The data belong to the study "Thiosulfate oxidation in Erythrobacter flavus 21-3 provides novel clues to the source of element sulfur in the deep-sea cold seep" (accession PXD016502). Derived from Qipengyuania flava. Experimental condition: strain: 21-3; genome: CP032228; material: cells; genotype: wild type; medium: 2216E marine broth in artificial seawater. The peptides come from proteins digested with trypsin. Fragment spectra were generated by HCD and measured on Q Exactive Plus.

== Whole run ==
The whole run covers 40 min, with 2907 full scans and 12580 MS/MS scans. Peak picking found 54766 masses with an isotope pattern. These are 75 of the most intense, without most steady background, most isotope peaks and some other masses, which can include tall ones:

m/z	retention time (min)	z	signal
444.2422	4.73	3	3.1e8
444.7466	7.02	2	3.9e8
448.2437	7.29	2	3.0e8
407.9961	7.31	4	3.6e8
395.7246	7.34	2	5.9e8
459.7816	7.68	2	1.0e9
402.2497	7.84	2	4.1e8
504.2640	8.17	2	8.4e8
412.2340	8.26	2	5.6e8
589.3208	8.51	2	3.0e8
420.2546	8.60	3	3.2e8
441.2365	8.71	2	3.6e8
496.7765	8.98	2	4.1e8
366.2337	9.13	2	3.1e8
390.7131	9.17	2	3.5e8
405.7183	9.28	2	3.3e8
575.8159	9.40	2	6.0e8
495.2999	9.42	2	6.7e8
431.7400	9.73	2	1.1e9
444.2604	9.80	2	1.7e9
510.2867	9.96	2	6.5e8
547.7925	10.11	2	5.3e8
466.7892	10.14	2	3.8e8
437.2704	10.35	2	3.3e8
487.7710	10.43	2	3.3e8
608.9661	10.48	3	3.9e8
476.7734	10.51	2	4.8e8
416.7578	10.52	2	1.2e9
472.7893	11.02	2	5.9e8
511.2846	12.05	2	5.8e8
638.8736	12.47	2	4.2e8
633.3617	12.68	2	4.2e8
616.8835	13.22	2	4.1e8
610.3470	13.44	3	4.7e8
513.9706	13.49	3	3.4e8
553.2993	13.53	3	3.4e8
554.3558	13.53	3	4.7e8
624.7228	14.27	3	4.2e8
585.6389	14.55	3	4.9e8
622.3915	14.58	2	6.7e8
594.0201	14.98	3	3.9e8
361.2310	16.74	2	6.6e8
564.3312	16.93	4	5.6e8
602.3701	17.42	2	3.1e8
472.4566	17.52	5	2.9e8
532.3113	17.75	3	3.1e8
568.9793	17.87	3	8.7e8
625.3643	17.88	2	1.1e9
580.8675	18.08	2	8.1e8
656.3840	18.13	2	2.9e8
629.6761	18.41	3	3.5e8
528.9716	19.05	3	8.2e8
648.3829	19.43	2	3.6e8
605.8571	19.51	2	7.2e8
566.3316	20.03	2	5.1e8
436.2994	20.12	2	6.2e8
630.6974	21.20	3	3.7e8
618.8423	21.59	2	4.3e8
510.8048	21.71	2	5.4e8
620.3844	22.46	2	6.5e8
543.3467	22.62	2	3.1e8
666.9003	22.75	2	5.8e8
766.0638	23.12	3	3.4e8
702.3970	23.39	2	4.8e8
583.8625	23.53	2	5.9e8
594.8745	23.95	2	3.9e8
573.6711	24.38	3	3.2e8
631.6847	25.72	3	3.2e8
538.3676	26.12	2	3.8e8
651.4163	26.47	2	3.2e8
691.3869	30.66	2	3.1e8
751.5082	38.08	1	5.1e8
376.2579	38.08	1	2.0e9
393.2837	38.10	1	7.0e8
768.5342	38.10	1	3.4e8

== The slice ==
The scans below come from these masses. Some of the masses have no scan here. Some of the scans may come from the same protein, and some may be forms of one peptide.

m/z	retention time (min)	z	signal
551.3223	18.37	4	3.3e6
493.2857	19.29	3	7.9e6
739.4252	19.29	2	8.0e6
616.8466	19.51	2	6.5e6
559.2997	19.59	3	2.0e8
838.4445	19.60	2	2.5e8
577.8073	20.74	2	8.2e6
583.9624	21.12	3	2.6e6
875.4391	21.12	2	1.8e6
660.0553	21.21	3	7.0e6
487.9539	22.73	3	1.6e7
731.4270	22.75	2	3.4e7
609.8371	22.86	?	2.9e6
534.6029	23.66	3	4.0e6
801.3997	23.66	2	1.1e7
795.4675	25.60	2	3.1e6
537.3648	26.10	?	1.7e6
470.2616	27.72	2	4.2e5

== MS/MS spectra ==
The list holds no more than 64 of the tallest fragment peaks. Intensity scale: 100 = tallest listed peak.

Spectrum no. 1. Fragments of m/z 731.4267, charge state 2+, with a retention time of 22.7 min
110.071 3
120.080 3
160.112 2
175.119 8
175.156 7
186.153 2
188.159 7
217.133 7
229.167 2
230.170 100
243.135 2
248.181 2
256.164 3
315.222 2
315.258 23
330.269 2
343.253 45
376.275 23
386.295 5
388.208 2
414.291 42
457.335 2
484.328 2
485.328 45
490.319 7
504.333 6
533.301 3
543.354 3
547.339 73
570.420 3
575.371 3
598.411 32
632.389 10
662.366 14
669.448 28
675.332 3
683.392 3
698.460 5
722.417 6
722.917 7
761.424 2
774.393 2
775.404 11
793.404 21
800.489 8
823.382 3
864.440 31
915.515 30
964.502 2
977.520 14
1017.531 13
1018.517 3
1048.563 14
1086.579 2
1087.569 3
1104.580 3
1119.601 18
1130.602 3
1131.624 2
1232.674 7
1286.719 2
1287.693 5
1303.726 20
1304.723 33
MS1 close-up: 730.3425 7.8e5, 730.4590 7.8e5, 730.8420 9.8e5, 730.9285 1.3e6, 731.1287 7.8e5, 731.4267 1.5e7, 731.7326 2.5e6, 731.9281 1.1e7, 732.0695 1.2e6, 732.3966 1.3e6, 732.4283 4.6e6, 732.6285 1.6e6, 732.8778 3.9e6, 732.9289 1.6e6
Peak annotations: 376.28 y1, 490.32 y2, 547.34 y3, 662.37 y4, 793.40 y5, 864.44 y6, 977.52 y7, 1048.56 y8, 1119.60 y9, 343.25 b1, 414.29 b2, 485.33 b3, 598.41 b4, 669.45 b5, 800.49 b6, 915.52 b7, 1086.58 b9, 315.26 a1, 386.30 a2, 457.34 a3, 570.42 a4, 722.42 p-H2O(2+), 722.92 p-NH3(2+), 256.16 AAL internal, 230.17 intact tag
Assignment: [TMT6plex]-LAALAMDGNK[TMT6plex] (99%)
From: Putative NADH dehydrogenase/NAD(P)H nitroreductase EKJ_22060 (EKJ_22060, A0A3T1CK43, Qipengyuania flava)

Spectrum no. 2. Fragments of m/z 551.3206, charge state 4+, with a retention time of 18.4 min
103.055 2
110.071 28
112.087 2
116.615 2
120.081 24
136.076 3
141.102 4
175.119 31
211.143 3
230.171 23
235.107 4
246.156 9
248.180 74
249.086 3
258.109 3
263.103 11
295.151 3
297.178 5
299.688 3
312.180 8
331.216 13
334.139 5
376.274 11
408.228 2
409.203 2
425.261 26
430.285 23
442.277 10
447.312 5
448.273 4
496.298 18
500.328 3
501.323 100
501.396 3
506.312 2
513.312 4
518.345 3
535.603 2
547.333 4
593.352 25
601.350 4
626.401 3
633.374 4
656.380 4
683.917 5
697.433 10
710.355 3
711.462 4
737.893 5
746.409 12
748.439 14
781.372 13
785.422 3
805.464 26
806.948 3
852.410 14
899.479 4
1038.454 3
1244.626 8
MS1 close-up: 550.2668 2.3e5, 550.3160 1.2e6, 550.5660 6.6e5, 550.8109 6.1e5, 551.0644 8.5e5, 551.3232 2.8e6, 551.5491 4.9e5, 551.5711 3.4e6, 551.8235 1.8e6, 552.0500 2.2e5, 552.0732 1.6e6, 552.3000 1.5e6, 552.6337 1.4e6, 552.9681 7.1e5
Peak annotations: none
Assignment: none found

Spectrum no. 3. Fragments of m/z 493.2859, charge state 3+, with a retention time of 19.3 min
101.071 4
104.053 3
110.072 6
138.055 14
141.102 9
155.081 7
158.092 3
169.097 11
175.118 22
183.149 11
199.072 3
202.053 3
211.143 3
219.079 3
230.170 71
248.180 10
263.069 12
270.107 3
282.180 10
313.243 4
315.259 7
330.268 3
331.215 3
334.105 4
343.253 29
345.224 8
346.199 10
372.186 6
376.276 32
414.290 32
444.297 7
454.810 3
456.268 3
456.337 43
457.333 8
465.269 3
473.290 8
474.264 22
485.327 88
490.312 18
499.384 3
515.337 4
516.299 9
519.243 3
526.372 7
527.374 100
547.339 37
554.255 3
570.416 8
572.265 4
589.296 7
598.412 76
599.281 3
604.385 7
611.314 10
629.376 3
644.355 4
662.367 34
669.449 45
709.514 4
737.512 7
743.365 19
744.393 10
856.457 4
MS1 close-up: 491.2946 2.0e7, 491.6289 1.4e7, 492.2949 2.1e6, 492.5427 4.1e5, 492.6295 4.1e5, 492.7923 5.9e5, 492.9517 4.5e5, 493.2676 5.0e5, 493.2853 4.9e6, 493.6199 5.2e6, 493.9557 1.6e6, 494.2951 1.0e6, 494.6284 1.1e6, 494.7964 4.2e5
Against scan 1, the neutral mass is about 16.00 Da heavier. Recurring here: scan 1's b2, b3, b4, b5, y1, y2, y3 and y4.
Peak annotations: 376.28 y1, 490.31 y2, 547.34 y3, 662.37 y4, 343.25 b1, 414.29 b2, 485.33 b3, 598.41 b4, 669.45 b5, 473.29 y2-NH3, 644.36 y4-H2O, 315.26 a1, 457.33 a3, 570.42 a4, 219.08 AM[Oxidation] internal, 263.07 M[Oxidation]D internal, 334.11 AM[Oxidation]D internal, 104.05 immonium M, 230.17 intact tag
Assignment: [TMT6plex]-LAALAM[Oxidation]DGNK[TMT6plex] (99%)
From: Putative NADH dehydrogenase/NAD(P)H nitroreductase EKJ_22060 (EKJ_22060, A0A3T1CK43, Qipengyuania flava)

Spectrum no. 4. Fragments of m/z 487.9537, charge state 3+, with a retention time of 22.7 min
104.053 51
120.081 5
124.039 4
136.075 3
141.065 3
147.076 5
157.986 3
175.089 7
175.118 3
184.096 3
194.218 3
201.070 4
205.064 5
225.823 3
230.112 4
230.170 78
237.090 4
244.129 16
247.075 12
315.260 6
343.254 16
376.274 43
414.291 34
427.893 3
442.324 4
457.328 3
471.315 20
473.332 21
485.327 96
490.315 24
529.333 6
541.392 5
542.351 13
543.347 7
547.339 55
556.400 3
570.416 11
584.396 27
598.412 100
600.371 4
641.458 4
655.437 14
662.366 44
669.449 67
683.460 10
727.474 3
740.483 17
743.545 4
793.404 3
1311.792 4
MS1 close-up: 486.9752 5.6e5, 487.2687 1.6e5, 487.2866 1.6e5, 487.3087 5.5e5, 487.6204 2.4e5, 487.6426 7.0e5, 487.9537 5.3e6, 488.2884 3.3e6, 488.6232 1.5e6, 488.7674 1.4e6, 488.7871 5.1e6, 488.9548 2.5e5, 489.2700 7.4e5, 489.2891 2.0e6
Same neutral mass as scan 1, in a different charge state and at about the same time. The peaks in common include that scan's b3, b4, b5, y1, y2, y3, y4 and y5.
Peak annotations: 376.27 y1, 490.32 y2, 547.34 y3, 662.37 y4, 793.40 y5, 343.25 b1, 414.29 b2, 485.33 b3, 598.41 b4, 669.45 b5, 529.33 y3-H2O, 315.26 a1, 457.33 a3, 570.42 a4, 641.46 a5, 247.08 MD internal, 104.05 immonium M, 230.17 intact tag
Assignment: [TMT6plex]-LAALAMDGNK[TMT6plex] (99%)
From: Putative NADH dehydrogenase/NAD(P)H nitroreductase EKJ_22060 (EKJ_22060, A0A3T1CK43, Qipengyuania flava)

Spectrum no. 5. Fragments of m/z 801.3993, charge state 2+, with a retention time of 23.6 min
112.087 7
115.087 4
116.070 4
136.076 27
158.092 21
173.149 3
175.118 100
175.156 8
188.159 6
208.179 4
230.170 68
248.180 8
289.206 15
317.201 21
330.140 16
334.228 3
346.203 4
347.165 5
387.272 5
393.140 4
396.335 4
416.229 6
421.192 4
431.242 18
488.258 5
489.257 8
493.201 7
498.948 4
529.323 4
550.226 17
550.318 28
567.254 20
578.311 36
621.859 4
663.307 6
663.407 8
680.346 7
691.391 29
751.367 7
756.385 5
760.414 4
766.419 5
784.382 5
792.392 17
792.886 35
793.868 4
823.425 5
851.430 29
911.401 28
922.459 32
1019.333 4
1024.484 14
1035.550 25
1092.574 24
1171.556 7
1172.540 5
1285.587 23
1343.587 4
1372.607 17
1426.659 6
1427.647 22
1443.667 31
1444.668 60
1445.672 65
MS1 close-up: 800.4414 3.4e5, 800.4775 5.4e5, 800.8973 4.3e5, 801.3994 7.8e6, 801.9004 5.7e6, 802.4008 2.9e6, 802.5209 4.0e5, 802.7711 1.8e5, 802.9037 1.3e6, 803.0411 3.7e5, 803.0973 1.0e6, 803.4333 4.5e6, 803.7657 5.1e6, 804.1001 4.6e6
Peak annotations: 175.12 y1, 347.17 y3, 567.25 y5, 680.35 y6, 751.37 y7, 911.40 y8, 1024.48 y9, 1171.56 y10, 1285.59 y11, 317.20 b1, 431.24 b2, 578.31 b3, 691.39 b4, 851.43 b5, 922.46 b6, 1035.55 b7, 1092.57 b8, 158.09 y1-NH3, 330.14 y3-NH3, 493.20 y4-NH3, 550.23 y5-NH3, 663.31 y6-NH3, 289.21 a1, 550.32 a3, 823.43 a5, 792.39 p-H2O(2+), 792.89 p-NH3(2+), 393.14 GYGD internal, 421.19 FIC[Carbamidomethyl] internal, 112.09 immonium R-NH3, 136.08 immonium Y, 230.17 intact tag
Assignment: [TMT6plex]-SNFIC[Carbamidomethyl]AIGYGDR (99%)
From: Putative NADH dehydrogenase/NAD(P)H nitroreductase EKJ_22060 (EKJ_22060, A0A3T1CK43, Qipengyuania flava)

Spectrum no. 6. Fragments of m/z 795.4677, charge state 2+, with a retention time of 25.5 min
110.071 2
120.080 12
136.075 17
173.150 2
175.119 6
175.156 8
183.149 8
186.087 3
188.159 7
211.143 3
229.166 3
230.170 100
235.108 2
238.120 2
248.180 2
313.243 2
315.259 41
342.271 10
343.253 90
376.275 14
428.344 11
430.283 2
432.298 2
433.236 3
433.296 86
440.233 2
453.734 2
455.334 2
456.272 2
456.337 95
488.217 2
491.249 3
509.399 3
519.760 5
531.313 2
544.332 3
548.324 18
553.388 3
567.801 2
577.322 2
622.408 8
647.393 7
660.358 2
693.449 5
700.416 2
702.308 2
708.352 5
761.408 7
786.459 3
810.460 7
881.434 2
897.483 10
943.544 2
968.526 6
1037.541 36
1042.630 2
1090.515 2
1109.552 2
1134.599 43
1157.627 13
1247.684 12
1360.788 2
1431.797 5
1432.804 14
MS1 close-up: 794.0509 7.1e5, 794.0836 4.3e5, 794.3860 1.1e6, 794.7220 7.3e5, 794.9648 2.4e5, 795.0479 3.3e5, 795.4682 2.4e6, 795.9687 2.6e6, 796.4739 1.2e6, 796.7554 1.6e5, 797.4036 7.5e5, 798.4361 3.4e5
Peak annotations: 376.28 y1, 433.30 y2, 548.32 y3, 1134.60 y8, 567.80 y8(2+), 1247.68 y9, 343.25 b1, 456.34 b2, 1157.63 b8, 315.26 a1, 428.34 a2, 786.46 p-H2O(2+), 230.17 intact tag
Assignment: [TMT6plex]-LITRVDDDGK[TMT6plex] (25%)
From: PaaI family thioesterase (D0Y83_11565, A0A222EU29, Qipengyuania flava), if the peptide is right

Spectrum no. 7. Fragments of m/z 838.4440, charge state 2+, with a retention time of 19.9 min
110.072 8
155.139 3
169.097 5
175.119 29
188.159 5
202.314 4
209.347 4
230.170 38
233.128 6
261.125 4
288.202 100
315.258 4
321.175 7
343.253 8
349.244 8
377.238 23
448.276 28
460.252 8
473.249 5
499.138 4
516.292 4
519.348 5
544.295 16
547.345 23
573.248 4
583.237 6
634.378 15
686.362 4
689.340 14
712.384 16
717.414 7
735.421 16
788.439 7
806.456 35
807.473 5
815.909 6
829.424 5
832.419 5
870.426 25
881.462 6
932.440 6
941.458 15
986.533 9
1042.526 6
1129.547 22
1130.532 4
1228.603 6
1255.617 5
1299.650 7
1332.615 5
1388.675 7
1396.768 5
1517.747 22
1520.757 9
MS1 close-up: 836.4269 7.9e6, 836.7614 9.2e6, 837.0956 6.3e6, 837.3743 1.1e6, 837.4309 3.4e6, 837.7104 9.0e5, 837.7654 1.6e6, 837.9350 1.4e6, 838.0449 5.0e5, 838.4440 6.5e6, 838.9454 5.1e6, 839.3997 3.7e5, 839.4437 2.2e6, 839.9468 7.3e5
Peak annotations: 175.12 y1, 288.20 y2, 460.25 y4, 870.43 y8, 941.46 y9, 1042.53 y10, 1129.55 y11, 1228.60 y12, 1299.65 y13, 377.24 b1, 448.28 b2, 547.35 b3, 634.38 b4, 735.42 b5, 806.46 b6, 1388.68 b12, 717.41 b5-H2O, 788.44 b6-H2O, 349.24 a1, 519.35 a3, 169.10 AP internal, 583.24 PPSEGD internal, 230.17 intact tag
Assignment: [TMT6plex]-FAVSTAPPSEGDLR (99%)
From: Phosphatase (D0Y83_08975, A0A222EW33, Qipengyuania flava)

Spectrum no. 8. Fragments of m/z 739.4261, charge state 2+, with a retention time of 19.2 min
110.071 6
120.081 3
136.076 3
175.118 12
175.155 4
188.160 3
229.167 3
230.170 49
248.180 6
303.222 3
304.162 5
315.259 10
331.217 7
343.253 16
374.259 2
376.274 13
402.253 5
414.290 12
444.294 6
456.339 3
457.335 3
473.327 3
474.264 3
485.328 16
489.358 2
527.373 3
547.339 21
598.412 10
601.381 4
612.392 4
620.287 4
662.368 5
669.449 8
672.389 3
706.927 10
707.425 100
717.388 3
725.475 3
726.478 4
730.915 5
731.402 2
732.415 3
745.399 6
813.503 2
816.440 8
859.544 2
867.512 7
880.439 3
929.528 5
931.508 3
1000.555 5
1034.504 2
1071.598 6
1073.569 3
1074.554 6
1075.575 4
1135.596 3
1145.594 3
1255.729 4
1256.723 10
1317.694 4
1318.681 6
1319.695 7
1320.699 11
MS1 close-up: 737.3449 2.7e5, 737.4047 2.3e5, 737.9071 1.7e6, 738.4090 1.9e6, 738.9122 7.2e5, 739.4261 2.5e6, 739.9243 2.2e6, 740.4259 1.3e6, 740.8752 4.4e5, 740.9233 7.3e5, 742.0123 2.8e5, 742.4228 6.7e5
Same neutral mass as scan 3, at another charge and at about the same time. Shared peaks include scan 3's b1, b2, b3, b4, b5, y1, y3 and y4.
Peak annotations: 376.27 y1, 547.34 y3, 662.37 y4, 880.44 y6, 1135.60 y9, 343.25 b1, 414.29 b2, 485.33 b3, 598.41 b4, 669.45 b5, 931.51 b7, 745.40 y5-CH4SO, 816.44 y6-CH4SO, 929.53 y7-CH4SO, 1000.56 y8-CH4SO, 1071.60 y9-CH4SO, 867.51 b7-CH4SO, 315.26 a1, 457.34 a3, 707.43 p-CH4SO(2+), 730.92 p-NH3(2+), 230.17 intact tag
Assignment: [TMT6plex]-LAALAM[Oxidation]DGNK[TMT6plex] (99%)
From: Putative NADH dehydrogenase/NAD(P)H nitroreductase EKJ_22060 (EKJ_22060, A0A3T1CK43, Qipengyuania flava)

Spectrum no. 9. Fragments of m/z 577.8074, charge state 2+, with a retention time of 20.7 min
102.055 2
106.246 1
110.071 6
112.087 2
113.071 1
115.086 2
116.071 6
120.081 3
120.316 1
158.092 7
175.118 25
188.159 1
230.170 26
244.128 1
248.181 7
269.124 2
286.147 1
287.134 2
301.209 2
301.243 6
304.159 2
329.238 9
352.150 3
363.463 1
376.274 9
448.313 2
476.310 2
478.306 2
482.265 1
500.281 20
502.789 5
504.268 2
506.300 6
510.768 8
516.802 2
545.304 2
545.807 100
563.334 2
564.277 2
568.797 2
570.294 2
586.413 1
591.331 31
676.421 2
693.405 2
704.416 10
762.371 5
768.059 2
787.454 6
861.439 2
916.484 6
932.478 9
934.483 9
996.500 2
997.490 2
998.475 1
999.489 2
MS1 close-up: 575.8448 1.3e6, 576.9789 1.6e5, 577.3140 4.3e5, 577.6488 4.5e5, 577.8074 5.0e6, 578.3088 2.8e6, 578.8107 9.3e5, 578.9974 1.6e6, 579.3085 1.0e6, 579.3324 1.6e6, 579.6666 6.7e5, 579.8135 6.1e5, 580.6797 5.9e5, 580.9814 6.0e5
Peak annotations: 175.12 y1, 304.16 y2, 564.28 y4, 329.24 b1, 476.31 b2, 591.33 b3, 704.42 b4, 158.09 y1-NH3, 286.15 y2-H2O, 287.13 y2-NH3, 500.28 y4-CH4SO, 762.37 y6-CH4SO, 787.45 b5-CH4SO, 301.24 a1, 448.31 a2, 563.33 a3, 676.42 a4, 545.81 p-CH4SO(2+), 568.80 p-H2O(2+), 102.06 immonium E, 112.09 immonium R-NH3, 120.08 immonium F, 230.17 intact tag
Assignment: [TMT6plex]-VFDLM[Oxidation]ER (99%)
From: Heat-shock protein (D0Y83_11270, A0A5P6NCM8, Qipengyuania flava)

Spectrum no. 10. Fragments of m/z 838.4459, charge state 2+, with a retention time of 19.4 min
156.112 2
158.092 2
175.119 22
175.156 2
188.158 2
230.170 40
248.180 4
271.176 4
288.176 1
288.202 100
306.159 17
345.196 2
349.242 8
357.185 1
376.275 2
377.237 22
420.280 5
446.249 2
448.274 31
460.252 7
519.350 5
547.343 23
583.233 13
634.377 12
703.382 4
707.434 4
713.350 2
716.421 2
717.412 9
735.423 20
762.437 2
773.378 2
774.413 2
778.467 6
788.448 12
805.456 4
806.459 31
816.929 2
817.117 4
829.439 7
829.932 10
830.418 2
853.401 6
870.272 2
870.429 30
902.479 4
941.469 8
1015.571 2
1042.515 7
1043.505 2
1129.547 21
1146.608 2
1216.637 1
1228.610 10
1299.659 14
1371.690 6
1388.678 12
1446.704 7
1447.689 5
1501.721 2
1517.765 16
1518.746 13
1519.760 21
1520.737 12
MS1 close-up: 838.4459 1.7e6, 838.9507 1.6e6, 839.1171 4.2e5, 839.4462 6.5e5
Same precursor as scan 7. Shared peaks include scan 7's y2, y4, y8, y9, y10, y11, y12 and y13.
Peak annotations: 175.12 y1, 288.20 y2, 460.25 y4, 773.38 y7, 870.43 y8, 941.47 y9, 1042.52 y10, 1129.55 y11, 1228.61 y12, 1299.66 y13, 377.24 b1, 448.27 b2, 547.34 b3, 634.38 b4, 735.42 b5, 806.46 b6, 1216.64 b10, 1388.68 b12, 158.09 y1-NH3, 271.18 y2-NH3, 853.40 y8-NH3, 717.41 b5-H2O, 788.45 b6-H2O, 349.24 a1, 420.28 a2, 519.35 a3, 778.47 a6, 829.44 p-H2O(2+), 829.93 p-NH3(2+), 583.23 PPSEGD internal, 230.17 intact tag
Assignment: [TMT6plex]-FAVSTAPPSEGDLR (99%)
From: Phosphatase (D0Y83_08975, A0A222EW33, Qipengyuania flava)
Likely also present: [TMT6plex]-DGSTLAQLGPSDMR/2 at m/z 838.92, with 306.16 y2, 703.38 b5, 774.41 b6, 902.48 b7, 1371.69 b12

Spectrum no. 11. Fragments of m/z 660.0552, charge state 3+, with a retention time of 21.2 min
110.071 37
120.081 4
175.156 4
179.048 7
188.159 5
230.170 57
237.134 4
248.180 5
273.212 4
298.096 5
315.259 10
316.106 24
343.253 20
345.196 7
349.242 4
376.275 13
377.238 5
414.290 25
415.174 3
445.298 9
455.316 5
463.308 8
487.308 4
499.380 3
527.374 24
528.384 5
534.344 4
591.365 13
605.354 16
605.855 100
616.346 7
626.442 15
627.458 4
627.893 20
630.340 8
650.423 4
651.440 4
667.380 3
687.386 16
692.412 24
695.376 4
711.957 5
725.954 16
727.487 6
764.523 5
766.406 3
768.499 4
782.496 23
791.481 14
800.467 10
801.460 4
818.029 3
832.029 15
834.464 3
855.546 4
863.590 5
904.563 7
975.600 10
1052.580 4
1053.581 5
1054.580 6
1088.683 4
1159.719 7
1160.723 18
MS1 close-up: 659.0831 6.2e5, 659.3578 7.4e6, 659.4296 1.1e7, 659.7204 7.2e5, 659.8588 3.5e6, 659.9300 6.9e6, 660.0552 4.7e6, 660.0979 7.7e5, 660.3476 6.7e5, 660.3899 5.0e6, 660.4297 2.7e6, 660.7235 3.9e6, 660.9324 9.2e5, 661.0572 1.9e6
Peak annotations: 179.05 y1, 316.11 y2, 415.17 y3, 487.31 b3, 616.35 b4, 687.39 b5, 800.47 b6, 627.89 b8(2+), 725.95 b10(2+), 782.50 b11(2+), 832.03 b12(2+), 298.10 y2-H2O, 273.21 a1, 651.44 PK[TMT6plex]PV internal, 764.52 PK[TMT6plex]PVL internal, 863.59 PK[TMT6plex]PVLV internal, 110.07 immonium H, 230.17 intact tag
Assignment: [TMT6plex]-ASVEALPK[TMT6plex]PVLVHC[Carbamidomethyl] (99%)
From: Phosphatase (D0Y83_08975, A0A222EW33, Qipengyuania flava)

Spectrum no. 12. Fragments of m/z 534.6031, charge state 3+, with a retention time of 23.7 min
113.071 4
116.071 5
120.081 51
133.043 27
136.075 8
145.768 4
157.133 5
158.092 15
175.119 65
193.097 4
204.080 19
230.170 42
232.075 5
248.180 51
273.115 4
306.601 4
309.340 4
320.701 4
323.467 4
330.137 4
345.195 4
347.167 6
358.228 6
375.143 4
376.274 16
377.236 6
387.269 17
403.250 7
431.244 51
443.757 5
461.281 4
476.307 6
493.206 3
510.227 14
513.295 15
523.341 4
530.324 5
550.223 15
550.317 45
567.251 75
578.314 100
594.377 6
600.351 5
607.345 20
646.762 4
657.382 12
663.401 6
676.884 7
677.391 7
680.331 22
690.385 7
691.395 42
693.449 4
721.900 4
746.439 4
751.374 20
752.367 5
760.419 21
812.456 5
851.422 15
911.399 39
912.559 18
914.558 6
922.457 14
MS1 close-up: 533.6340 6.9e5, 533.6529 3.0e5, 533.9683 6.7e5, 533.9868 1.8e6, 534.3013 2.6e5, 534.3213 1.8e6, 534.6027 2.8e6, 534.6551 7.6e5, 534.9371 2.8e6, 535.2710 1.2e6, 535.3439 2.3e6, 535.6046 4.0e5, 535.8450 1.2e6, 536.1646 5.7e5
Same neutral mass as scan 5, at another charge and at about the same time. The peaks in common include that scan's b5, b6, y1, y3, y5, y6, y7 and y8.
Peak annotations: 175.12 y1, 347.17 y3, 510.23 y4, 567.25 y5, 680.33 y6, 751.37 y7, 911.40 y8, 431.24 b2, 578.31 b3, 691.40 b4, 851.42 b5, 922.46 b6, 158.09 y1-NH3, 273.12 y2-NH3, 330.14 y3-NH3, 493.21 y4-NH3, 550.22 y5-NH3, 403.25 a2, 550.32 a3, 663.40 a4, 204.08 C[Carbamidomethyl]A-CO internal, 232.08 C[Carbamidomethyl]A internal, 120.08 immonium F, 133.04 immonium C(cam), 136.08 immonium Y, 230.17 intact tag
Assignment: [TMT6plex]-SNFIC[Carbamidomethyl]AIGYGDR (99%)
From: Putative NADH dehydrogenase/NAD(P)H nitroreductase EKJ_22060 (EKJ_22060, A0A3T1CK43, Qipengyuania flava)

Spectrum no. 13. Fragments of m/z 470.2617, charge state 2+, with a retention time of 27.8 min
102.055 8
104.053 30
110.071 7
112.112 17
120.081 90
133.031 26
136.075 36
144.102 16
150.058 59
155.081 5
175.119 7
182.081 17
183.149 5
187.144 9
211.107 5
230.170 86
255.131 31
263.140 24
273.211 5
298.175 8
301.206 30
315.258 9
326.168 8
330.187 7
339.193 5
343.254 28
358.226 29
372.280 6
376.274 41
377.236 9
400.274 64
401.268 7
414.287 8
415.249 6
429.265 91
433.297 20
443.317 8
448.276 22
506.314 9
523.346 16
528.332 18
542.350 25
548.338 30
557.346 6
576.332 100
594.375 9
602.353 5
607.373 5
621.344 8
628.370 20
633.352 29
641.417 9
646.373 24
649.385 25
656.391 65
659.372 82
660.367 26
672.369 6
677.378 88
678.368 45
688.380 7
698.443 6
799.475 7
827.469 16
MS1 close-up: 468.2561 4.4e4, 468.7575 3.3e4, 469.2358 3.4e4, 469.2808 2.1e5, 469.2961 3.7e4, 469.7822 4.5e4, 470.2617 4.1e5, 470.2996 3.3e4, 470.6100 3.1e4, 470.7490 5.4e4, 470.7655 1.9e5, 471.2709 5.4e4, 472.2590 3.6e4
Peak annotations: 150.06 y1, 263.14 y2, 301.21 b1, 358.23 b2, 429.27 b3, 576.33 b4, 677.38 b5, 659.37 b5-H2O, 273.21 a1, 401.27 a3, 548.34 a4, 649.39 a5, 104.05 immonium M, 120.08 immonium F, 230.17 intact tag
Assignment: [TMT6plex]-AGAFTIM (99%)
From: Phosphatase (D0Y83_08975, A0A222EW33, Qipengyuania flava)

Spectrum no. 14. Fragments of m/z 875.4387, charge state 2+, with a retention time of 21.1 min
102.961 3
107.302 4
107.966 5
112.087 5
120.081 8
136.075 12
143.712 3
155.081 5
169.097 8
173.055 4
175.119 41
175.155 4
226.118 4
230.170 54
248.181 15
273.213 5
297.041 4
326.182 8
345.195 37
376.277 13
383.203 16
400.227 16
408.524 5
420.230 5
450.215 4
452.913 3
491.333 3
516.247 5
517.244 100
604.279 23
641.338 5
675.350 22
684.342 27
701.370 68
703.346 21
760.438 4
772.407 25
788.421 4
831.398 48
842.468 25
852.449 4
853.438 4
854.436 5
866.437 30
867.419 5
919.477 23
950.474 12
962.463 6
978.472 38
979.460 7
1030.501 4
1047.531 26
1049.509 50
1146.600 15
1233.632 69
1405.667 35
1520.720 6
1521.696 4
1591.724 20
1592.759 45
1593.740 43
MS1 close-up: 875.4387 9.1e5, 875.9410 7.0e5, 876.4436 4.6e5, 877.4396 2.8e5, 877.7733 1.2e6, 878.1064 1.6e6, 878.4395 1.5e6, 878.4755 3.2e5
Peak annotations: 175.12 y1, 400.23 y4, 701.37 y7, 772.41 y8, 919.48 y9, 1047.53 y10, 1146.60 y11, 1233.63 y12, 1405.67 y14, 345.20 b1, 517.24 b3, 604.28 b4, 703.35 b5, 831.40 b6, 978.47 b7, 1049.51 b8, 326.18 y3-NH3, 383.20 y4-NH3, 684.34 y7-NH3, 1030.50 y10-NH3, 675.35 a5, 950.47 a7, 866.44 p-H2O(2+), 155.08 PG internal, 169.10 AP internal, 173.06 GD internal, 226.12 APG internal, 112.09 immonium R-NH3, 120.08 immonium F, 230.17 intact tag
Assignment: [TMT6plex]-DGDSVQFAPGFGPAR (99%)
From: Molybdopterin molybdenumtransferase (D0Y83_09375, A0A5P6NBQ1, Qipengyuania flava)

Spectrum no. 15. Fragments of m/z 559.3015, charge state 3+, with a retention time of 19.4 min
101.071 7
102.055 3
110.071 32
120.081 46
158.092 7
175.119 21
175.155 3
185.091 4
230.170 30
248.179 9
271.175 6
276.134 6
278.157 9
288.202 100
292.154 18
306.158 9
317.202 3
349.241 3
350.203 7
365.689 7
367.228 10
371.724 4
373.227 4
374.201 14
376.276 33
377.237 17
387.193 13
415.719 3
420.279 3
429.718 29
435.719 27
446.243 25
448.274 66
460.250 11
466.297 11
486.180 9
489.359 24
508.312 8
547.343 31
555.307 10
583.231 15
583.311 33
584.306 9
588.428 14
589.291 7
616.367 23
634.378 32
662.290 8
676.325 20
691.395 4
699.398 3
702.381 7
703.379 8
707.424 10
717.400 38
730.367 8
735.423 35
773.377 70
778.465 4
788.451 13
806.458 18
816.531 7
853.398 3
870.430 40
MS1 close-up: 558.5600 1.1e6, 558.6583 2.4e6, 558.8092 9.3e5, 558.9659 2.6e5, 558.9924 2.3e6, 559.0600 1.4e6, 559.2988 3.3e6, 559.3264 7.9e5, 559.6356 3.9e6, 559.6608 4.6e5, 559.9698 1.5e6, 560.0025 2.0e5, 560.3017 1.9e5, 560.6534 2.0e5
The same neutral mass as scan 10, in a different charge state and at about the same time. Shared peaks include scan 10's b4, b5, b6, y1, y2, y4, y7 and y8.
Peak annotations: 175.12 y1, 288.20 y2, 460.25 y4, 589.29 y5, 676.33 y6, 773.38 y7, 387.19 y7(2+), 870.43 y8, 435.72 y8(2+), 377.24 b1, 448.27 b2, 547.34 b3, 634.38 b4, 735.42 b5, 806.46 b6, 158.09 y1-NH3, 271.18 y2-NH3, 853.40 y8-NH3, 616.37 b4-H2O, 788.45 b6-H2O, 349.24 a1, 420.28 a2, 707.42 a5, 778.47 a6, 185.09 PS internal, 486.18 PSEGD internal, 583.23 PPSEGD internal, 102.06 immonium E, 120.08 immonium F, 230.17 intact tag
Assignment: [TMT6plex]-FAVSTAPPSEGDLR (99%)
From: Phosphatase (D0Y83_08975, A0A222EW33, Qipengyuania flava)

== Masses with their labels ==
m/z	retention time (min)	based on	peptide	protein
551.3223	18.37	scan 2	unknown	-
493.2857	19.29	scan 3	[TMT6plex]-LAALAM[Oxidation]DGNK[TMT6plex]	Putative NADH dehydrogenase/NAD(P)H nitroreductase EKJ_22060 (A0A3T1CK43)
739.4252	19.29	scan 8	[TMT6plex]-LAALAM[Oxidation]DGNK[TMT6plex]	Putative NADH dehydrogenase/NAD(P)H nitroreductase EKJ_22060 (A0A3T1CK43)
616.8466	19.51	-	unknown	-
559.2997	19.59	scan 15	[TMT6plex]-FAVSTAPPSEGDLR	Phosphatase (A0A222EW33)
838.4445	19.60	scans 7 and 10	[TMT6plex]-FAVSTAPPSEGDLR	Phosphatase (A0A222EW33)
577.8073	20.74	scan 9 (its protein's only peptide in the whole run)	[TMT6plex]-VFDLM[Oxidation]ER	Heat-shock protein (A0A5P6NCM8) (rests on one peptide)
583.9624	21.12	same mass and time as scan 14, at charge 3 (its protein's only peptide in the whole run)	[TMT6plex]-DGDSVQFAPGFGPAR	Molybdopterin molybdenumtransferase (A0A5P6NBQ1) (rests on one peptide)
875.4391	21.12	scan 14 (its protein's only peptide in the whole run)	[TMT6plex]-DGDSVQFAPGFGPAR	Molybdopterin molybdenumtransferase (A0A5P6NBQ1) (rests on one peptide)
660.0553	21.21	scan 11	[TMT6plex]-ASVEALPK[TMT6plex]PVLVHC[Carbamidomethyl]	Phosphatase (A0A222EW33)
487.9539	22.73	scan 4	[TMT6plex]-LAALAMDGNK[TMT6plex]	Putative NADH dehydrogenase/NAD(P)H nitroreductase EKJ_22060 (A0A3T1CK43)
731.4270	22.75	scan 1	[TMT6plex]-LAALAMDGNK[TMT6plex]	Putative NADH dehydrogenase/NAD(P)H nitroreductase EKJ_22060 (A0A3T1CK43)
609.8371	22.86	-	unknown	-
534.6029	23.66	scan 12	[TMT6plex]-SNFIC[Carbamidomethyl]AIGYGDR	Putative NADH dehydrogenase/NAD(P)H nitroreductase EKJ_22060 (A0A3T1CK43)
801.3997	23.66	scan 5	[TMT6plex]-SNFIC[Carbamidomethyl]AIGYGDR	Putative NADH dehydrogenase/NAD(P)H nitroreductase EKJ_22060 (A0A3T1CK43)
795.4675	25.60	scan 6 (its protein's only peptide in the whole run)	[TMT6plex]-LITRVDDDGK[TMT6plex] (only a guess)	PaaI family thioesterase (A0A222EU29), if the peptide is right (rests on one peptide)
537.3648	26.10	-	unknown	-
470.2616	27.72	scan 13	[TMT6plex]-AGAFTIM	Phosphatase (A0A222EW33)

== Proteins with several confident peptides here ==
- Scans 1, 3, 4, 5, 8 and 12: 2 peptides of Putative NADH dehydrogenase/NAD(P)H nitroreductase EKJ_22060 (EKJ_22060, A0A3T1CK43, Qipengyuania flava). These scans cover residues 66-75 and 167-178 of its 197 residues.
- Scans 7, 10, 11, 13 and 15: 3 peptides of Phosphatase (D0Y83_08975, A0A222EW33, Qipengyuania flava). These scans cover residues 11-24, 83-96 and 102-108 of its 150 residues.